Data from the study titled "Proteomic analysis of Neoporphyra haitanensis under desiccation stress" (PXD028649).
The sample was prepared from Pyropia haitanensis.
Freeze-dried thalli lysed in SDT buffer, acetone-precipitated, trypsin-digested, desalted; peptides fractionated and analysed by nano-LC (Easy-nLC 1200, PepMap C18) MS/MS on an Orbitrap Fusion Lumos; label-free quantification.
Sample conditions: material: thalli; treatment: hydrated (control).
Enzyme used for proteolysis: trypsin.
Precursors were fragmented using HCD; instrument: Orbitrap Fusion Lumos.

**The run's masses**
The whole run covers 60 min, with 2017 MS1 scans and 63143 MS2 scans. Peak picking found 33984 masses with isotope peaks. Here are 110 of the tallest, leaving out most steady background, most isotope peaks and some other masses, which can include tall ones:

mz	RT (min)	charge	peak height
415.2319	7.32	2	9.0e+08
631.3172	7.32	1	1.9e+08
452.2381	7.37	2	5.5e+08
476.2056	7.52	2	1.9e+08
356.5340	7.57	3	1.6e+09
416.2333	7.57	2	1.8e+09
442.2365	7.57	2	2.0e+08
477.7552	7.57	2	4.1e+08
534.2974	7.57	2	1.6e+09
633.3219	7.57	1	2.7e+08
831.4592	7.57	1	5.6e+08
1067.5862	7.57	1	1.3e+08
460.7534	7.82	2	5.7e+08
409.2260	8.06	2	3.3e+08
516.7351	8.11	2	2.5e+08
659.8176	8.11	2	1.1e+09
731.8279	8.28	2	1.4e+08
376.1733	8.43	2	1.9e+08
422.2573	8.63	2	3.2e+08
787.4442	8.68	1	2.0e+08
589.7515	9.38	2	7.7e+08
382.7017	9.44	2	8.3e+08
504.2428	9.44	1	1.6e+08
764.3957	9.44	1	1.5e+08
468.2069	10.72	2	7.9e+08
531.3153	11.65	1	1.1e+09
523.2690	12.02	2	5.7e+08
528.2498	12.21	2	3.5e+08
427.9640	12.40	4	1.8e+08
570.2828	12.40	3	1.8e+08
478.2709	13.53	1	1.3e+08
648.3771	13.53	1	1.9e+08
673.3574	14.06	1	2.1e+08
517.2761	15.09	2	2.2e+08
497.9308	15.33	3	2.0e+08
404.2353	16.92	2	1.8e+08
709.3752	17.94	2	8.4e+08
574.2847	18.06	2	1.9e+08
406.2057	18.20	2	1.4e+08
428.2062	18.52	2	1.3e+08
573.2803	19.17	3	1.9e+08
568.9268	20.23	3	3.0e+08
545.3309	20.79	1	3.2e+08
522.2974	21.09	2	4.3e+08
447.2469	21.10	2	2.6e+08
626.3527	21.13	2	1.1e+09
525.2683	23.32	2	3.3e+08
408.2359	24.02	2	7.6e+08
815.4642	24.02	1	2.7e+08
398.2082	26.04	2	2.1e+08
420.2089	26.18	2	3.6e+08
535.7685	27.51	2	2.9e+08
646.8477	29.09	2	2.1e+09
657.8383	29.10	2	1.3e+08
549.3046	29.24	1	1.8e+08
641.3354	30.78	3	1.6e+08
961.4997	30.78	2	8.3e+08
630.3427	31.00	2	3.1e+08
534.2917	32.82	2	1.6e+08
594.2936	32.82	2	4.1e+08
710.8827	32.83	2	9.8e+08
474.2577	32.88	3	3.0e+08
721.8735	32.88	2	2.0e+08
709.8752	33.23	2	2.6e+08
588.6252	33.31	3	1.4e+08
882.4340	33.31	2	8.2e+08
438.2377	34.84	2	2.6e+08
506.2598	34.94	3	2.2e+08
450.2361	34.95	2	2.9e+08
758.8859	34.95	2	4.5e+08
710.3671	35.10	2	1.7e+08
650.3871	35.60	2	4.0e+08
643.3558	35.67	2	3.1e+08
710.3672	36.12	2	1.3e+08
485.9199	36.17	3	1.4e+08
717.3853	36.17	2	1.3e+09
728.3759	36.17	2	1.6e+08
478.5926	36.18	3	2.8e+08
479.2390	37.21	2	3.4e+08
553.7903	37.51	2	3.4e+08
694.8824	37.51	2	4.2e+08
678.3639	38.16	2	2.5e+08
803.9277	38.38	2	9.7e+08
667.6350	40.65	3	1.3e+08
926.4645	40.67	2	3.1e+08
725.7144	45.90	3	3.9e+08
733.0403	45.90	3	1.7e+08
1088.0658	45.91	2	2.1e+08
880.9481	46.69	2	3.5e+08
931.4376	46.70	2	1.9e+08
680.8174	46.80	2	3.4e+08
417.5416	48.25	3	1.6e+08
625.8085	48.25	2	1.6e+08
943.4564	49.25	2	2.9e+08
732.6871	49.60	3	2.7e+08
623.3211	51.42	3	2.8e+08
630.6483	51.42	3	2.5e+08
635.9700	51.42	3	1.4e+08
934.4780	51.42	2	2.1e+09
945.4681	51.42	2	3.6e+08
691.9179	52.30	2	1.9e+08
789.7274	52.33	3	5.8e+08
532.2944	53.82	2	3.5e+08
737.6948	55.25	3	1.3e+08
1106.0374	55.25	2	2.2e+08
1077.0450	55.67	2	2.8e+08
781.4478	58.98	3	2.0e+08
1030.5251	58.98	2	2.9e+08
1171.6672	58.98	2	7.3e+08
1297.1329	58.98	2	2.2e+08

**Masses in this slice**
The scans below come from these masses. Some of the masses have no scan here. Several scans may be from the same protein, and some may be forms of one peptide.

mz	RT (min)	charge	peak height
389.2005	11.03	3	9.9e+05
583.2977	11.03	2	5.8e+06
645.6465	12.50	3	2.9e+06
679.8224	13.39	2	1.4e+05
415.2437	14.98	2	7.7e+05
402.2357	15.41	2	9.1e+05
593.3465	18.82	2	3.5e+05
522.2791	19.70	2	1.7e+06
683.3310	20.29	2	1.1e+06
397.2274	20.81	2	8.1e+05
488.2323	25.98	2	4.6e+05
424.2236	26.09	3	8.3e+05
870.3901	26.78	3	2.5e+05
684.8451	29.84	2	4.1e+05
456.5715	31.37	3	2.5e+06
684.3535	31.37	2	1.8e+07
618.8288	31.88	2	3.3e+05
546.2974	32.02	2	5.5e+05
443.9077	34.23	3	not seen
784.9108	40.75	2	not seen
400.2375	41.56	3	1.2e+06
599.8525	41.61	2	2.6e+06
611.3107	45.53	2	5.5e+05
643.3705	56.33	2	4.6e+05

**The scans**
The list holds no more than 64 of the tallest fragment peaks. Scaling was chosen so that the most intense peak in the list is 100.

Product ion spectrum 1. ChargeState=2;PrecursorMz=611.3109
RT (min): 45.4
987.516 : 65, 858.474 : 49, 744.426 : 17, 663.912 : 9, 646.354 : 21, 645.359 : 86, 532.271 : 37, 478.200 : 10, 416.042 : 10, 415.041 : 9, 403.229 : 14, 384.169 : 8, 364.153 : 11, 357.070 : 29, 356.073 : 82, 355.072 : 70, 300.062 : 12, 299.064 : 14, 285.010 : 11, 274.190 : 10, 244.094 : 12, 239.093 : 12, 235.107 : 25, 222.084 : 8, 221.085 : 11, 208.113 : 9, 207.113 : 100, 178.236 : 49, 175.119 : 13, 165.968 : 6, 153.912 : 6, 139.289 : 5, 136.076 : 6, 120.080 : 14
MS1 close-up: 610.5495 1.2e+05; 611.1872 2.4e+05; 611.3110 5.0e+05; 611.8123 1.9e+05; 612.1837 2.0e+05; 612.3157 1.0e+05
Possible identities: {"SFENVLEEVR": "confident, 99%"}
Interpreted peaks: 120.080 -> Imm-F, 175.119 -> y1, 207.113 -> a2, 235.107 -> b2, 244.094 -> int(EN), 274.190 -> y2, 364.153 -> b3, 403.229 -> y3, 478.200 -> b4, 532.271 -> y4, 645.359 -> y5, 744.426 -> y6, 858.474 -> y7, 987.516 -> y8

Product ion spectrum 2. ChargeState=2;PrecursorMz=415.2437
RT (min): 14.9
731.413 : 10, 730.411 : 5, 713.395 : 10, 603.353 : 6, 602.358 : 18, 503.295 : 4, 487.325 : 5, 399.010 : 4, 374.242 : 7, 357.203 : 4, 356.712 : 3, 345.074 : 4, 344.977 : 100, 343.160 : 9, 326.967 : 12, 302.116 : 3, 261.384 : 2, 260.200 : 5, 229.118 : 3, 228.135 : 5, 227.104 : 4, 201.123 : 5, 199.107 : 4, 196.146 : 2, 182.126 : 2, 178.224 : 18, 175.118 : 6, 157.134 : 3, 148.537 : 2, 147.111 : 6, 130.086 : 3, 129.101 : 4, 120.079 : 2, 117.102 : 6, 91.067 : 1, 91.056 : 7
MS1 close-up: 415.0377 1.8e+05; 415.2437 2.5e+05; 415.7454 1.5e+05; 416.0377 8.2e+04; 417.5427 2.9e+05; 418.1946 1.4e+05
Possible identities: {"VQDINLK": "confident, 99%"}
Interpreted peaks: 129.101 -> y1-H2O, 130.086 -> y1-NH3, 147.111 -> y1, 228.135 -> b2, 260.200 -> y2, 343.160 -> b3, 374.242 -> y3, 487.325 -> y4, 602.358 -> y5, 713.395 -> y6-NH3, 730.411 -> y6

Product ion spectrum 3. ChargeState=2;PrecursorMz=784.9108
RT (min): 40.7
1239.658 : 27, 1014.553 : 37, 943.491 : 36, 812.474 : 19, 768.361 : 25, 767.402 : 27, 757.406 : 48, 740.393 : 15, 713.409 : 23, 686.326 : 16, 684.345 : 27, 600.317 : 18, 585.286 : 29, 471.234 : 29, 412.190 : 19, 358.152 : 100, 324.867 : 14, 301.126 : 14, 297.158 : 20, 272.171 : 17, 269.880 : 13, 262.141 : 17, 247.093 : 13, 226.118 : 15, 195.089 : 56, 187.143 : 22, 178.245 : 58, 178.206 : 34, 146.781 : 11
Possible identities: {"TIDPQAMVLAQEPR": "probable, 90%"}
Interpreted peaks: 187.143 -> a2, 272.171 -> y2, 297.158 -> int(PQA), 600.317 -> y5, 713.409 -> y6, 812.474 -> y7, 943.491 -> y8, 1014.553 -> y9, 1239.658 -> y11

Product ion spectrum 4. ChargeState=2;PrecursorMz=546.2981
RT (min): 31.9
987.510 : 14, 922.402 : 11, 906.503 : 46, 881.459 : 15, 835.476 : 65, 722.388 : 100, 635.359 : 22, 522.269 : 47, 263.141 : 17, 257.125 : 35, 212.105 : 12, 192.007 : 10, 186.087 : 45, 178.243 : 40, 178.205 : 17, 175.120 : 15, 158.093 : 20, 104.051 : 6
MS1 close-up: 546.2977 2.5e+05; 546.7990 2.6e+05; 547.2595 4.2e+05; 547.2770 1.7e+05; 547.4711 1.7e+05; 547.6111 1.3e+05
Possible identities: {"NAALSLPSYR": "confident, 99%"}
Interpreted peaks: 158.093 -> a2, 175.120 -> y1, 186.087 -> b2, 257.125 -> b3, 522.269 -> y4, 635.359 -> y5, 722.388 -> y6, 835.476 -> y7, 906.503 -> y8

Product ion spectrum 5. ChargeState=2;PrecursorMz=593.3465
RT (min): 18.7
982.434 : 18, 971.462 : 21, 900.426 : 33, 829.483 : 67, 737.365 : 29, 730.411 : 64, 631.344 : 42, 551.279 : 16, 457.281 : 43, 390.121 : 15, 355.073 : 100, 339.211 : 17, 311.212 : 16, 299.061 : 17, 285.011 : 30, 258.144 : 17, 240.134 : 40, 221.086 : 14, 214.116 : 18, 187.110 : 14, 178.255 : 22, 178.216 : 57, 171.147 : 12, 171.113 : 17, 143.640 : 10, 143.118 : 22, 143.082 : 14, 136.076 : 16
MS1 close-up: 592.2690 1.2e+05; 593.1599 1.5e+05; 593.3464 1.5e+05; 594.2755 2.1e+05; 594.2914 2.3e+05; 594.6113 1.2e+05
Possible identities: {"VASVVVSSPGVGK": "confident, 99%"}
Interpreted peaks: 143.118 -> a2, 171.113 -> b2, 187.110 -> y2-NH3, 240.134 -> b3-H2O, 258.144 -> b3, 457.281 -> y5, 631.344 -> y7, 730.411 -> y8, 829.483 -> y9

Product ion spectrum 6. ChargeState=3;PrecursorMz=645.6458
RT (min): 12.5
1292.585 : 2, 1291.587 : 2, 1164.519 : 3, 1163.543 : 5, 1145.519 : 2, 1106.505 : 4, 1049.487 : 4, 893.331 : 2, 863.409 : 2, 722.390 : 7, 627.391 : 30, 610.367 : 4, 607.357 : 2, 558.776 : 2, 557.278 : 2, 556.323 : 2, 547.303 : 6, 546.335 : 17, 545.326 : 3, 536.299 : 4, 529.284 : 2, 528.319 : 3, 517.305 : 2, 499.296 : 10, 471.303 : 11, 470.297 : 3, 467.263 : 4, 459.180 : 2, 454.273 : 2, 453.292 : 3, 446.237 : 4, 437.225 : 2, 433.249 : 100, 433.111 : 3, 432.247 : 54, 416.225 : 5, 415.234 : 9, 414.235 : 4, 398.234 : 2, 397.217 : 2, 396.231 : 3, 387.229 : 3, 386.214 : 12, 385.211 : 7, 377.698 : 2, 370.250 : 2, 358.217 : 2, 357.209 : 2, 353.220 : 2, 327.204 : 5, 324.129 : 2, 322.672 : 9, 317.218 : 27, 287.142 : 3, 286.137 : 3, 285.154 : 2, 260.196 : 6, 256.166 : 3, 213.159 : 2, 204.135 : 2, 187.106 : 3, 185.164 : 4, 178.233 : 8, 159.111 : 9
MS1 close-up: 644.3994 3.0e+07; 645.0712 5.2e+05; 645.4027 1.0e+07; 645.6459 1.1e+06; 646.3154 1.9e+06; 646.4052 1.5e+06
Possible identities: {"SVVIHADPDDGGQPTGNAGK": "probable, 90%"}
Interpreted peaks: 159.111 -> a2, 187.106 -> b2, 204.135 -> y2, 322.672 -> y7++, 377.698 -> y8-H2O++, 446.237 -> y5, 607.357 -> b6, 722.390 -> b7, 1049.487 -> b10, 1106.505 -> b11, 1145.519 -> b12-H2O, 1163.543 -> b12, 1291.587 -> b13, 1292.585 -> b13 isotope

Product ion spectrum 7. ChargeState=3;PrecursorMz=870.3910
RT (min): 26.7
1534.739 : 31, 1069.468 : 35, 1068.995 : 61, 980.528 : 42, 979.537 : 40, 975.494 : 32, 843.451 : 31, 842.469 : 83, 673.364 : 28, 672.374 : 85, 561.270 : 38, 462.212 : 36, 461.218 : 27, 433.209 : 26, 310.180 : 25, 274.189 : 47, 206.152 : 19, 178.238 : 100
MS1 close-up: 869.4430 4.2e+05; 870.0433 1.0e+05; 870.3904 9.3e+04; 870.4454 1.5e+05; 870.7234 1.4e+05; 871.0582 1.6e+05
Possible identities: {"DDGTSAGGHYNPEDVDHGLPTAEVR": "possible, 60%", "other": "possible, 40%"}
Interpreted peaks: 274.189 -> y2, 672.374 -> y6, 842.469 -> y8, 979.537 -> y9, 1534.739 -> y14

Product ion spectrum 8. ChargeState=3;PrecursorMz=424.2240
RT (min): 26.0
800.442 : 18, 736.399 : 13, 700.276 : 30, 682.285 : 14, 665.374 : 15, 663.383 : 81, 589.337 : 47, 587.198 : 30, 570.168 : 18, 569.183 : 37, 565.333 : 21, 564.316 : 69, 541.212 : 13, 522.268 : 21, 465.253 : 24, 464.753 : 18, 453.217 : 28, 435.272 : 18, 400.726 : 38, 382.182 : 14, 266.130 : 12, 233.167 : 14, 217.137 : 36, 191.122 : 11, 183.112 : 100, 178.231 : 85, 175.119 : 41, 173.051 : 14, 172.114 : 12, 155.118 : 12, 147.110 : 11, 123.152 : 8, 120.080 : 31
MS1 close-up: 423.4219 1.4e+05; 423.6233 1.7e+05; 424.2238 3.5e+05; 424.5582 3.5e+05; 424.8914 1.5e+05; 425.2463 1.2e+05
Possible identities: {"QVDGAHVEFLR": "confident, 99%"}
Interpreted peaks: 120.080 -> Imm-F, 175.119 -> y1, 400.726 -> y6++, 435.272 -> y3, 464.753 -> y8++, 522.268 -> y9++, 564.316 -> y4, 663.383 -> y5, 800.442 -> y6

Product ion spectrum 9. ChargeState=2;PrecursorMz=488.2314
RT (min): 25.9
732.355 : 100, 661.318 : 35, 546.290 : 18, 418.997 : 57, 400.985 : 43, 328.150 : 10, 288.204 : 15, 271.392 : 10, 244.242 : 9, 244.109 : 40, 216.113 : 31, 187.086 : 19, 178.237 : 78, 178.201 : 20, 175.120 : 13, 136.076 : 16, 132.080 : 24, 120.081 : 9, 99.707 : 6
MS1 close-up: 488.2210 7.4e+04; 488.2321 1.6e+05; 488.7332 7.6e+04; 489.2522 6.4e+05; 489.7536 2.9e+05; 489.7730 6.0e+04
Possible identities: {"GWADEELR": "probable, 90%"}
Interpreted peaks: 175.120 -> y1, 216.113 -> a2, 244.109 -> b2, 288.204 -> y2, 546.290 -> y4, 661.318 -> y5, 732.355 -> y6

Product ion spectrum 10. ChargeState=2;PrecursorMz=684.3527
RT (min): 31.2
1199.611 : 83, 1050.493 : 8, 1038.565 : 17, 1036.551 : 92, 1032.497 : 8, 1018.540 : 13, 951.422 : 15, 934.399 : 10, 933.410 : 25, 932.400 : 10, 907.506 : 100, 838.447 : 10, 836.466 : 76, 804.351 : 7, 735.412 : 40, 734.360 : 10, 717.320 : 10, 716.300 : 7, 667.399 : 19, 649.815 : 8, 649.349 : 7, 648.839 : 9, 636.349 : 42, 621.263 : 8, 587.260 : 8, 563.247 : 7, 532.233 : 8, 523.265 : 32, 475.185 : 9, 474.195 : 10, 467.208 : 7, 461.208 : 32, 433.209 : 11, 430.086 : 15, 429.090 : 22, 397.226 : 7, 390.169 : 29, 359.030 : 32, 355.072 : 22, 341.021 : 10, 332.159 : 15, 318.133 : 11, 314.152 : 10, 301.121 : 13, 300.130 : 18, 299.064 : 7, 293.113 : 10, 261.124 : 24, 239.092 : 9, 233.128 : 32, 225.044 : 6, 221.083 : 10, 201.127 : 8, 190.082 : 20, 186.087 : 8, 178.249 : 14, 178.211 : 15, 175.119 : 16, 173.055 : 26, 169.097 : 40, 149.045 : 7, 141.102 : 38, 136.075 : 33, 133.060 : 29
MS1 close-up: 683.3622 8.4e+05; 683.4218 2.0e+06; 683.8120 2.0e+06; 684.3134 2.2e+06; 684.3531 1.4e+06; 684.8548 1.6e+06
Possible identities: {"APYEATVLYNAR": "confident, 99%"}
Interpreted peaks: 136.075 -> Imm-Y, 141.102 -> a2, 169.097 -> b2, 175.119 -> y1, 186.087 -> int(NA), 233.128 -> int(PY-CO), 261.124 -> int(PY), 293.113 -> int(YE), 314.152 -> b3-H2O, 332.159 -> b3, 390.169 -> int(PYE), 433.209 -> a4, 461.208 -> b4, 523.265 -> y4, 532.233 -> b5, 636.349 -> y5, 648.839 -> y11++, 735.412 -> y6, 836.466 -> y7, 907.506 -> y8, 1018.540 -> y9-H2O, 1036.551 -> y9, 1199.611 -> y10

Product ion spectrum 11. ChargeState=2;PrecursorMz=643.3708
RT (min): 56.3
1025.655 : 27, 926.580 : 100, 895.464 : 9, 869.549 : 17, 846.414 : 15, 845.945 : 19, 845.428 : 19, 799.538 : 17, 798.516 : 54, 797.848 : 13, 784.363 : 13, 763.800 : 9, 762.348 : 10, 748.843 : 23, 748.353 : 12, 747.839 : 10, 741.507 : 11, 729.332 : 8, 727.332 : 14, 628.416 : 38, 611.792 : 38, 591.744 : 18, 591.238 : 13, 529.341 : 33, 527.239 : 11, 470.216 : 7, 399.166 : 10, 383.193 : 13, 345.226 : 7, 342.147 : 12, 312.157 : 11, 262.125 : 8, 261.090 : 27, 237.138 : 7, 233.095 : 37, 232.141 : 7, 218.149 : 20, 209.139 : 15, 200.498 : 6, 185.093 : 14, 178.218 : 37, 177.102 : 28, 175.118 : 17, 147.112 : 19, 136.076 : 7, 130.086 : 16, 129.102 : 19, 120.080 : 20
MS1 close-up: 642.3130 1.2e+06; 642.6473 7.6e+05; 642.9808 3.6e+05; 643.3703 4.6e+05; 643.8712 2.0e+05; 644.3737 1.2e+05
Possible identities: {"EMVGAGLVAILGR": "confident, 99%"}
Interpreted peaks: 175.118 -> y1, 232.141 -> y2, 233.095 -> a2, 261.090 -> b2, 342.147 -> b3-H2O, 345.226 -> y3, 399.166 -> b4-H2O, 529.341 -> y5, 628.416 -> y6, 741.507 -> y7, 798.516 -> y8, 869.549 -> y9, 926.580 -> y10, 1025.655 -> y11

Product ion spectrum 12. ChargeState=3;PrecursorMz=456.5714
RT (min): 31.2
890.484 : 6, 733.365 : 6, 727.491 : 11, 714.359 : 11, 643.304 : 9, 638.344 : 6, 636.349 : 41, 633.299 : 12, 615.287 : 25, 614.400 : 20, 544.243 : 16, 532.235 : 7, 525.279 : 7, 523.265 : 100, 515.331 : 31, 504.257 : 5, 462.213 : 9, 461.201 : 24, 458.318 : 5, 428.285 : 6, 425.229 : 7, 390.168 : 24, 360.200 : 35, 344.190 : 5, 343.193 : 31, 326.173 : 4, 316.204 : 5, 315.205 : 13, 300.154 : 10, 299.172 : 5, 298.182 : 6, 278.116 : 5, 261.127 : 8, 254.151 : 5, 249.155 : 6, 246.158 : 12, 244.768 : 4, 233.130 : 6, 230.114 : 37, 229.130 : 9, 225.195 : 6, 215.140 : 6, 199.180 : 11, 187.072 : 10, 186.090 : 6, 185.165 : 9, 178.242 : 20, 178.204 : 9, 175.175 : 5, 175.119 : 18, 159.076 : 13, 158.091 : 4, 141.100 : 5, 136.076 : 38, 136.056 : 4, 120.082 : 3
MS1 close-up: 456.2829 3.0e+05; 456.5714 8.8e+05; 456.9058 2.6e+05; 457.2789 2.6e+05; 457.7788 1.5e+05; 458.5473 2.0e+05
Same neutral mass as scan 10, at another charge and at about the same time. Recurring here: scan 10's b4, b5, y1, y4 and y5.
Possible identities: {"APYEATVLYNAR": "confident, 99%"}
Interpreted peaks: 136.076 -> Imm-Y, 141.100 -> a2, 158.091 -> y1-NH3, 175.119 -> y1, 229.130 -> y2-NH3, 233.130 -> int(PY-CO), 246.158 -> y2, 261.127 -> int(PY), 278.116 -> int(YN), 360.200 -> y3, 390.168 -> int(PYE), 461.201 -> b4, 523.265 -> y4, 532.235 -> b5, 615.287 -> b6-H2O, 633.299 -> b6, 636.349 -> y5, 714.359 -> b7-H2O, 890.484 -> y8-NH3

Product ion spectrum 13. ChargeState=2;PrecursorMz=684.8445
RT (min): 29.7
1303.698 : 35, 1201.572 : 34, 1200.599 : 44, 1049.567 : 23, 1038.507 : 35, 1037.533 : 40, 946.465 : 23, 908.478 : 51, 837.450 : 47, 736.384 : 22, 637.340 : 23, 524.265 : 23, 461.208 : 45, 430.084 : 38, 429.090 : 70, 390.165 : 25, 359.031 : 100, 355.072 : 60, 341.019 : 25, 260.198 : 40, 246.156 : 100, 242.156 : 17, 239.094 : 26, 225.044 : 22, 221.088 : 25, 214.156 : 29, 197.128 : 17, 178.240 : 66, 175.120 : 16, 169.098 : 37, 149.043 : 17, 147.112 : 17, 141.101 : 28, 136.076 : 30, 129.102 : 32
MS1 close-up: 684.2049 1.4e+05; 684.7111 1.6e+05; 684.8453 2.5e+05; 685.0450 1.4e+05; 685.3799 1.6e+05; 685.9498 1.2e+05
Relative to scan 12, this peptide measures about 0.98 Da heavier. The peaks in common include that scan's b4, y1 and y2. Moved by the same mass: that scan's y5 to 637.340.
Possible identities: {"APYEATVLYN(deam)AR": "confident, 98%"}
Interpreted peaks: 136.076 -> Imm-Y, 141.101 -> a2, 169.098 -> b2, 175.120 -> y1, 246.156 -> y2, 390.165 -> int(PYE), 461.208 -> b4, 637.340 -> y5, 837.450 -> y7, 1037.533 -> y9, 1200.599 -> y10

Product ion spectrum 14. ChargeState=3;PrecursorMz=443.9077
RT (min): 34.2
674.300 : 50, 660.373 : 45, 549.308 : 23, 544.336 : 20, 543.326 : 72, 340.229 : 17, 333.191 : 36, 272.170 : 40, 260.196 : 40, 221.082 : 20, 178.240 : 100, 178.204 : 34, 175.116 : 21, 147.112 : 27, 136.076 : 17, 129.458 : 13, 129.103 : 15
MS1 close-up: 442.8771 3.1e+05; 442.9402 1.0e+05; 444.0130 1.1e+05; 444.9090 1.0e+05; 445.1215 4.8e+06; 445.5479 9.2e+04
Possible identities: {"KTEADEIPLWK": "probable, 90%"}
Interpreted peaks: 129.103 -> y1-H2O, 147.112 -> y1, 272.170 -> y4++, 333.191 -> y2, 543.326 -> y4, 674.300 -> b6

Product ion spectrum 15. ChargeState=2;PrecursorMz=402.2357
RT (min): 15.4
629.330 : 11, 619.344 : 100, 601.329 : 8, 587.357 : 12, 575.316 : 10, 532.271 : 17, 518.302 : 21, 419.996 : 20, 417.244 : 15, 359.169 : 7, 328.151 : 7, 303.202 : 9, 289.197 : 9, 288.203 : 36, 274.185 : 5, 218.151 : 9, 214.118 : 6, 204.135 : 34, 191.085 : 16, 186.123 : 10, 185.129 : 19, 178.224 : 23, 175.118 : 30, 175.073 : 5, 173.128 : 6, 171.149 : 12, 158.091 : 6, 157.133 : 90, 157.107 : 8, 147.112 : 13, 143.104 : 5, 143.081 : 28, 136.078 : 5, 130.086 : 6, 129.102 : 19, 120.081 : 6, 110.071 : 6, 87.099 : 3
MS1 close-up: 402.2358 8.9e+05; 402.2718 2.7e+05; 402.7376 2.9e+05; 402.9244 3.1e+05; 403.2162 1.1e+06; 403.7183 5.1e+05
Possible identities: {"AITTELR": "confident, 98%"}
Interpreted peaks: 157.107 -> y1-H2O, 157.133 -> a2, 158.091 -> y1-NH3, 175.118 -> y1, 185.129 -> b2, 288.203 -> y2, 417.244 -> y3, 518.302 -> y4, 601.329 -> y5-H2O, 619.344 -> y5

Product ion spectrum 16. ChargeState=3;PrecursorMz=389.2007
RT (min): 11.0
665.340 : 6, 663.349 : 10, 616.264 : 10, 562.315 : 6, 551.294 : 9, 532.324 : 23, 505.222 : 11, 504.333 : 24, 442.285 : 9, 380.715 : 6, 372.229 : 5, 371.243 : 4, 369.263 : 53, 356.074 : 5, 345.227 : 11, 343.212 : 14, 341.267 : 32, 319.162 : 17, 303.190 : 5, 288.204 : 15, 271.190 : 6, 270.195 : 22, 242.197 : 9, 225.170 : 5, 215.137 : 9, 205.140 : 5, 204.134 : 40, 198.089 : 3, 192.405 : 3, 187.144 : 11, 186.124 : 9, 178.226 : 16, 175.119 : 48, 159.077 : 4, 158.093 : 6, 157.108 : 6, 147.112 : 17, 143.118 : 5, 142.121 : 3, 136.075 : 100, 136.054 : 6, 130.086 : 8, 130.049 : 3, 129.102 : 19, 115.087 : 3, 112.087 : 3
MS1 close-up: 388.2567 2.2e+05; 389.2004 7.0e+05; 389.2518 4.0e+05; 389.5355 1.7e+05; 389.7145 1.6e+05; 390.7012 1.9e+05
Possible identities: {"RLVYEDADGK": "confident, 99%"}
Interpreted peaks: 112.087 -> Imm-R-NH3, 129.102 -> y1-H2O, 130.086 -> y1-NH3, 136.075 -> Imm-Y, 147.112 -> y1, 186.124 -> y2-H2O, 204.134 -> y2, 242.197 -> a2, 270.195 -> b2, 319.162 -> y3, 341.267 -> a3, 369.263 -> b3, 504.333 -> a4, 505.222 -> y5, 532.324 -> b4, 616.264 -> y6-H2O

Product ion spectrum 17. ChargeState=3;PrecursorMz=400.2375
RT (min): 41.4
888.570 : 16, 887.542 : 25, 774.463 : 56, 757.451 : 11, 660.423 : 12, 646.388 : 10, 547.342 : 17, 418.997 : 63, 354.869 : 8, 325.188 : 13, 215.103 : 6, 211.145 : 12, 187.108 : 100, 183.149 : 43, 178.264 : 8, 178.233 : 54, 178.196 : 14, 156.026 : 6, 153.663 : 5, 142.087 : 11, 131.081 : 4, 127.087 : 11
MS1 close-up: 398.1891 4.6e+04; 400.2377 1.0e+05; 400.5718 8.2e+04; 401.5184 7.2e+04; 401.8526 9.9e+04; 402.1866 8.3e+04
Possible identities: {"DVPLNLFRPK": "confident, 99%"}
Interpreted peaks: 183.149 -> int(PL-CO), 187.108 -> a2, 211.145 -> int(PL), 215.103 -> b2, 325.188 -> int(PLN), 547.342 -> y4, 660.423 -> y5, 774.463 -> y6, 887.542 -> y7

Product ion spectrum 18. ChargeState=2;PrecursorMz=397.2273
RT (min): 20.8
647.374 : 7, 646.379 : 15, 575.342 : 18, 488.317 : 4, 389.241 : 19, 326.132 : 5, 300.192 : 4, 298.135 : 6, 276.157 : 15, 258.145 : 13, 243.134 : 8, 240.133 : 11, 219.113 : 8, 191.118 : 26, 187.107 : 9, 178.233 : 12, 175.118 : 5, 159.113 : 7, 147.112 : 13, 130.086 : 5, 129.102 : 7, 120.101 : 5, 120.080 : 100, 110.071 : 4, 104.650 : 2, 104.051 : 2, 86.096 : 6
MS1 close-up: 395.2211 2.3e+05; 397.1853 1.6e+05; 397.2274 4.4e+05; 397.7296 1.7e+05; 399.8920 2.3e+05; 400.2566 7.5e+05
Possible identities: {"FASVLEK": "confident, 99%"}
Interpreted peaks: 86.096 -> Imm-L/I, 120.080 -> Imm-F, 129.102 -> y1-H2O, 130.086 -> y1-NH3, 147.112 -> y1, 159.113 -> int(SV-CO), 187.107 -> int(SV), 191.118 -> a2, 219.113 -> b2, 243.134 -> int(LE), 258.145 -> y2-H2O, 276.157 -> y2, 300.192 -> int(SVL), 389.241 -> y3, 488.317 -> y4, 575.342 -> y5, 646.379 -> y6

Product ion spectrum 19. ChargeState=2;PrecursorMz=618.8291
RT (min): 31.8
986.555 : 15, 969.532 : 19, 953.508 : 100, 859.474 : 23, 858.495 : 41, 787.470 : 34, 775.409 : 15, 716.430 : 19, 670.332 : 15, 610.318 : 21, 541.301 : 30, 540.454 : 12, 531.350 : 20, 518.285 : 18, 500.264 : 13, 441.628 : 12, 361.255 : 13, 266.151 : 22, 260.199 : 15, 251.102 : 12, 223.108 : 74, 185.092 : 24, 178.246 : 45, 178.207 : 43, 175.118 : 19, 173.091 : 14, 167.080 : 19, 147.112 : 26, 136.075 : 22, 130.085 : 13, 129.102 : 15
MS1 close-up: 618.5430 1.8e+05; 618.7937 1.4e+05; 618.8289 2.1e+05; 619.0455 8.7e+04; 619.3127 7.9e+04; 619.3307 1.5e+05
Possible identities: {"SYQAAVVEELK": "confident, 99%"}
Interpreted peaks: 129.102 -> y1-H2O, 130.085 -> y1-NH3, 136.075 -> Imm-Y, 147.112 -> y1, 223.108 -> a2, 251.102 -> b2, 260.199 -> y2, 500.264 -> y4-H2O, 518.285 -> y4, 610.318 -> precursor-NH3++, 716.430 -> y6, 787.470 -> y7, 858.495 -> y8, 969.532 -> y9-NH3, 986.555 -> y9

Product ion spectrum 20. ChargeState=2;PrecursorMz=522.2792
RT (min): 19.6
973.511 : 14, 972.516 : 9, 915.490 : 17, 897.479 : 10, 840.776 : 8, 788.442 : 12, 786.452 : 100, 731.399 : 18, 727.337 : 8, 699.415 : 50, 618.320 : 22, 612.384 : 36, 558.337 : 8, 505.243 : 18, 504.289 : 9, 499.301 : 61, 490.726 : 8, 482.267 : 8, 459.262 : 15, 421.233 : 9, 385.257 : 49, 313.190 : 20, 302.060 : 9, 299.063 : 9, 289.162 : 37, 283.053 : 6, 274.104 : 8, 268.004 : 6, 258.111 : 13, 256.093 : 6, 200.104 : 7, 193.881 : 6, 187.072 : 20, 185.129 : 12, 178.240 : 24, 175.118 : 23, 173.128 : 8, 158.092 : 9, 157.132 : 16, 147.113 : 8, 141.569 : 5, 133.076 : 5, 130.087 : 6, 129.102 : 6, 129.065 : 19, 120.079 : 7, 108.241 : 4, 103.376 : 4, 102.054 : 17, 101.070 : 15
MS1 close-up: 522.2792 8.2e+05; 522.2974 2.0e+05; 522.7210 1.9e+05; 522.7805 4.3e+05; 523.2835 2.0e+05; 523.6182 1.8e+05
Possible identities: {"AGESSINPLR": "confident, 99%"}
Interpreted peaks: 101.070 -> a2, 102.054 -> Imm-E, 129.065 -> b2, 158.092 -> y1-NH3, 175.118 -> y1, 187.072 -> int(GE), 256.093 -> int(GES-H2O), 258.111 -> b3, 274.104 -> int(GES), 385.257 -> y3, 482.267 -> y4-NH3, 499.301 -> y4, 612.384 -> y5, 699.415 -> y6, 786.452 -> y7, 897.479 -> y8-H2O, 915.490 -> y8, 972.516 -> y9

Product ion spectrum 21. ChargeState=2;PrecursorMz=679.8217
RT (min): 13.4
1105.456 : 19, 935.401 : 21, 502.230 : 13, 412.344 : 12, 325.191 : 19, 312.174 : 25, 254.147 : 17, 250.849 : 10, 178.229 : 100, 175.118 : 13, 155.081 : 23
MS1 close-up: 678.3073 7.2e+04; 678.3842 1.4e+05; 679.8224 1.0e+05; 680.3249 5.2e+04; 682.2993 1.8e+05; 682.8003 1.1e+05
Possible identities: {"PGVAVETYDDHR": "confident, 99%"}
Interpreted peaks: 155.081 -> b2, 175.118 -> y1, 254.147 -> b3, 312.174 -> y2, 325.191 -> b4, 935.401 -> y7

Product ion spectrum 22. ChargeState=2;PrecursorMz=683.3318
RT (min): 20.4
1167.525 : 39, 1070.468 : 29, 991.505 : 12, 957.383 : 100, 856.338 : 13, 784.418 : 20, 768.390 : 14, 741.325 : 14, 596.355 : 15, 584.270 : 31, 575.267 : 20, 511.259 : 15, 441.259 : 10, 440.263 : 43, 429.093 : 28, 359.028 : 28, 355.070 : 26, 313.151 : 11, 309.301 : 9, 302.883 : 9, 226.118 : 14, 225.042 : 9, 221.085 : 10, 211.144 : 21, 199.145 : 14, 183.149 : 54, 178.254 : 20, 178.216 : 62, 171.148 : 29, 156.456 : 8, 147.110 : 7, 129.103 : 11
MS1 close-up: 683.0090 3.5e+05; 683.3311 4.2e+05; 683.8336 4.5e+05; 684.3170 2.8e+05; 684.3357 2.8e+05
Possible identities: {"VVPLTDDDSNYK": "probable, 90%"}
Interpreted peaks: 129.103 -> y1-H2O, 171.148 -> a2, 199.145 -> b2, 511.259 -> y4, 575.267 -> y10-H2O++, 584.270 -> y10++, 856.338 -> y7, 957.383 -> y8, 1070.468 -> y9, 1167.525 -> y10

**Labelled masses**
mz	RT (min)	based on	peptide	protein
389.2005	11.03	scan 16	RLVYEDADGK	Uncharacterized protein (A0ACC3C7R5)
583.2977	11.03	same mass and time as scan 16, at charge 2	RLVYEDADGK	Uncharacterized protein (A0ACC3C7R5)
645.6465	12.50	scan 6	SVVIHADPDDGGQPTGNAGK	Cu-Zn superoxide dismutase (K7WG90)
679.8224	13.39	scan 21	PGVAVETYDDHR	Uncharacterized protein (A0ACC3BMC6)
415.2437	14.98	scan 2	VQDINLK	Uncharacterized protein (A0ACC3C270)
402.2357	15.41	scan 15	AITTELR	Uncharacterized protein (A0ACC3BMC6)
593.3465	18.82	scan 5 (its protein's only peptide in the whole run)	VASVVVSSPGVGK	Uncharacterized protein (A0ACC3C0A5) (rests on one peptide)
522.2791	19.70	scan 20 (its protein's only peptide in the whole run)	AGESSINPLR	Uncharacterized protein (A0ACC3BWQ7) (rests on one peptide)
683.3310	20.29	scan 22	VVPLTDDDSNYK	Uncharacterized protein (A0ACC3C9U0)
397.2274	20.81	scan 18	FASVLEK	Uncharacterized protein (A0ACC3BMC6)
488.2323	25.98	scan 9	GWADEELR	Uncharacterized protein (A0ACC3BVT0)
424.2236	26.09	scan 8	QVDGAHVEFLR	Uncharacterized protein (A0ACC3C270)
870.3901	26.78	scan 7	DDGTSAGGHYNPEDVDHGLPTAEVR (uncertain)	Cu-Zn superoxide dismutase (K7WG90), if the peptide is right
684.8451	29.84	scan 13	APYEATVLYN(deam)AR	Uncharacterized protein (A0ACC3C7R5)
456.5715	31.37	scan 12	APYEATVLYNAR	Uncharacterized protein (A0ACC3C7R5)
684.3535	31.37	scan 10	APYEATVLYNAR	Uncharacterized protein (A0ACC3C7R5)
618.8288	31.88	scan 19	SYQAAVVEELK	Uncharacterized protein (A0ACC3CBG8)
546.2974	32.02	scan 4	NAALSLPSYR	Uncharacterized protein (A0ACC3C270)
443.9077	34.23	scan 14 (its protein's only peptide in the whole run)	KTEADEIPLWK	Uncharacterized protein (A0ACC3BYT0) (rests on one peptide)
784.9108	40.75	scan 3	TIDPQAMVLAQEPR	Uncharacterized protein (A0ACC3CBG8)
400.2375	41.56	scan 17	DVPLNLFRPK	Uncharacterized protein (A0ACC3C7R5)
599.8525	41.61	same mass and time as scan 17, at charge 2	DVPLNLFRPK	Uncharacterized protein (A0ACC3C7R5)
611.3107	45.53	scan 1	SFENVLEEVR	a variant or close relative of Uncharacterized protein (A0ACC3C270)
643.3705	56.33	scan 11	EMVGAGLVAILGR	Uncharacterized protein (A0ACC3BVT0)

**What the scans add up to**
- Scans 1, 2, 4 and 8: 4 peptides of Uncharacterized protein (I4F81_006604, A0ACC3C270, Pyropia yezoensis) or of its close relatives.
- Scans 3 and 19: 2 peptides of Uncharacterized protein (I4F81_009833, A0ACC3CBG8, Pyropia yezoensis). These scans cover residues 158-171 and 250-260 of its 308 residues.
- Scans 9 and 11: 2 peptides of Uncharacterized protein (I4F81_004209, A0ACC3BVT0, Pyropia yezoensis). These scans cover residues 371-383 and 388-395 of its 536 residues.
- Scans 10, 12, 13, 16 and 17: 3 peptides of Uncharacterized protein (I4F81_008550, A0ACC3C7R5, Pyropia yezoensis). These scans cover residues 59-80 and 150-159 of its 348 residues.
- Scans 15, 18 and 21: 3 peptides of Uncharacterized protein (I4F81_001673, A0ACC3BMC6, Pyropia yezoensis). These scans cover residues 473-479, 547-553 and 578-589 of its 630 residues.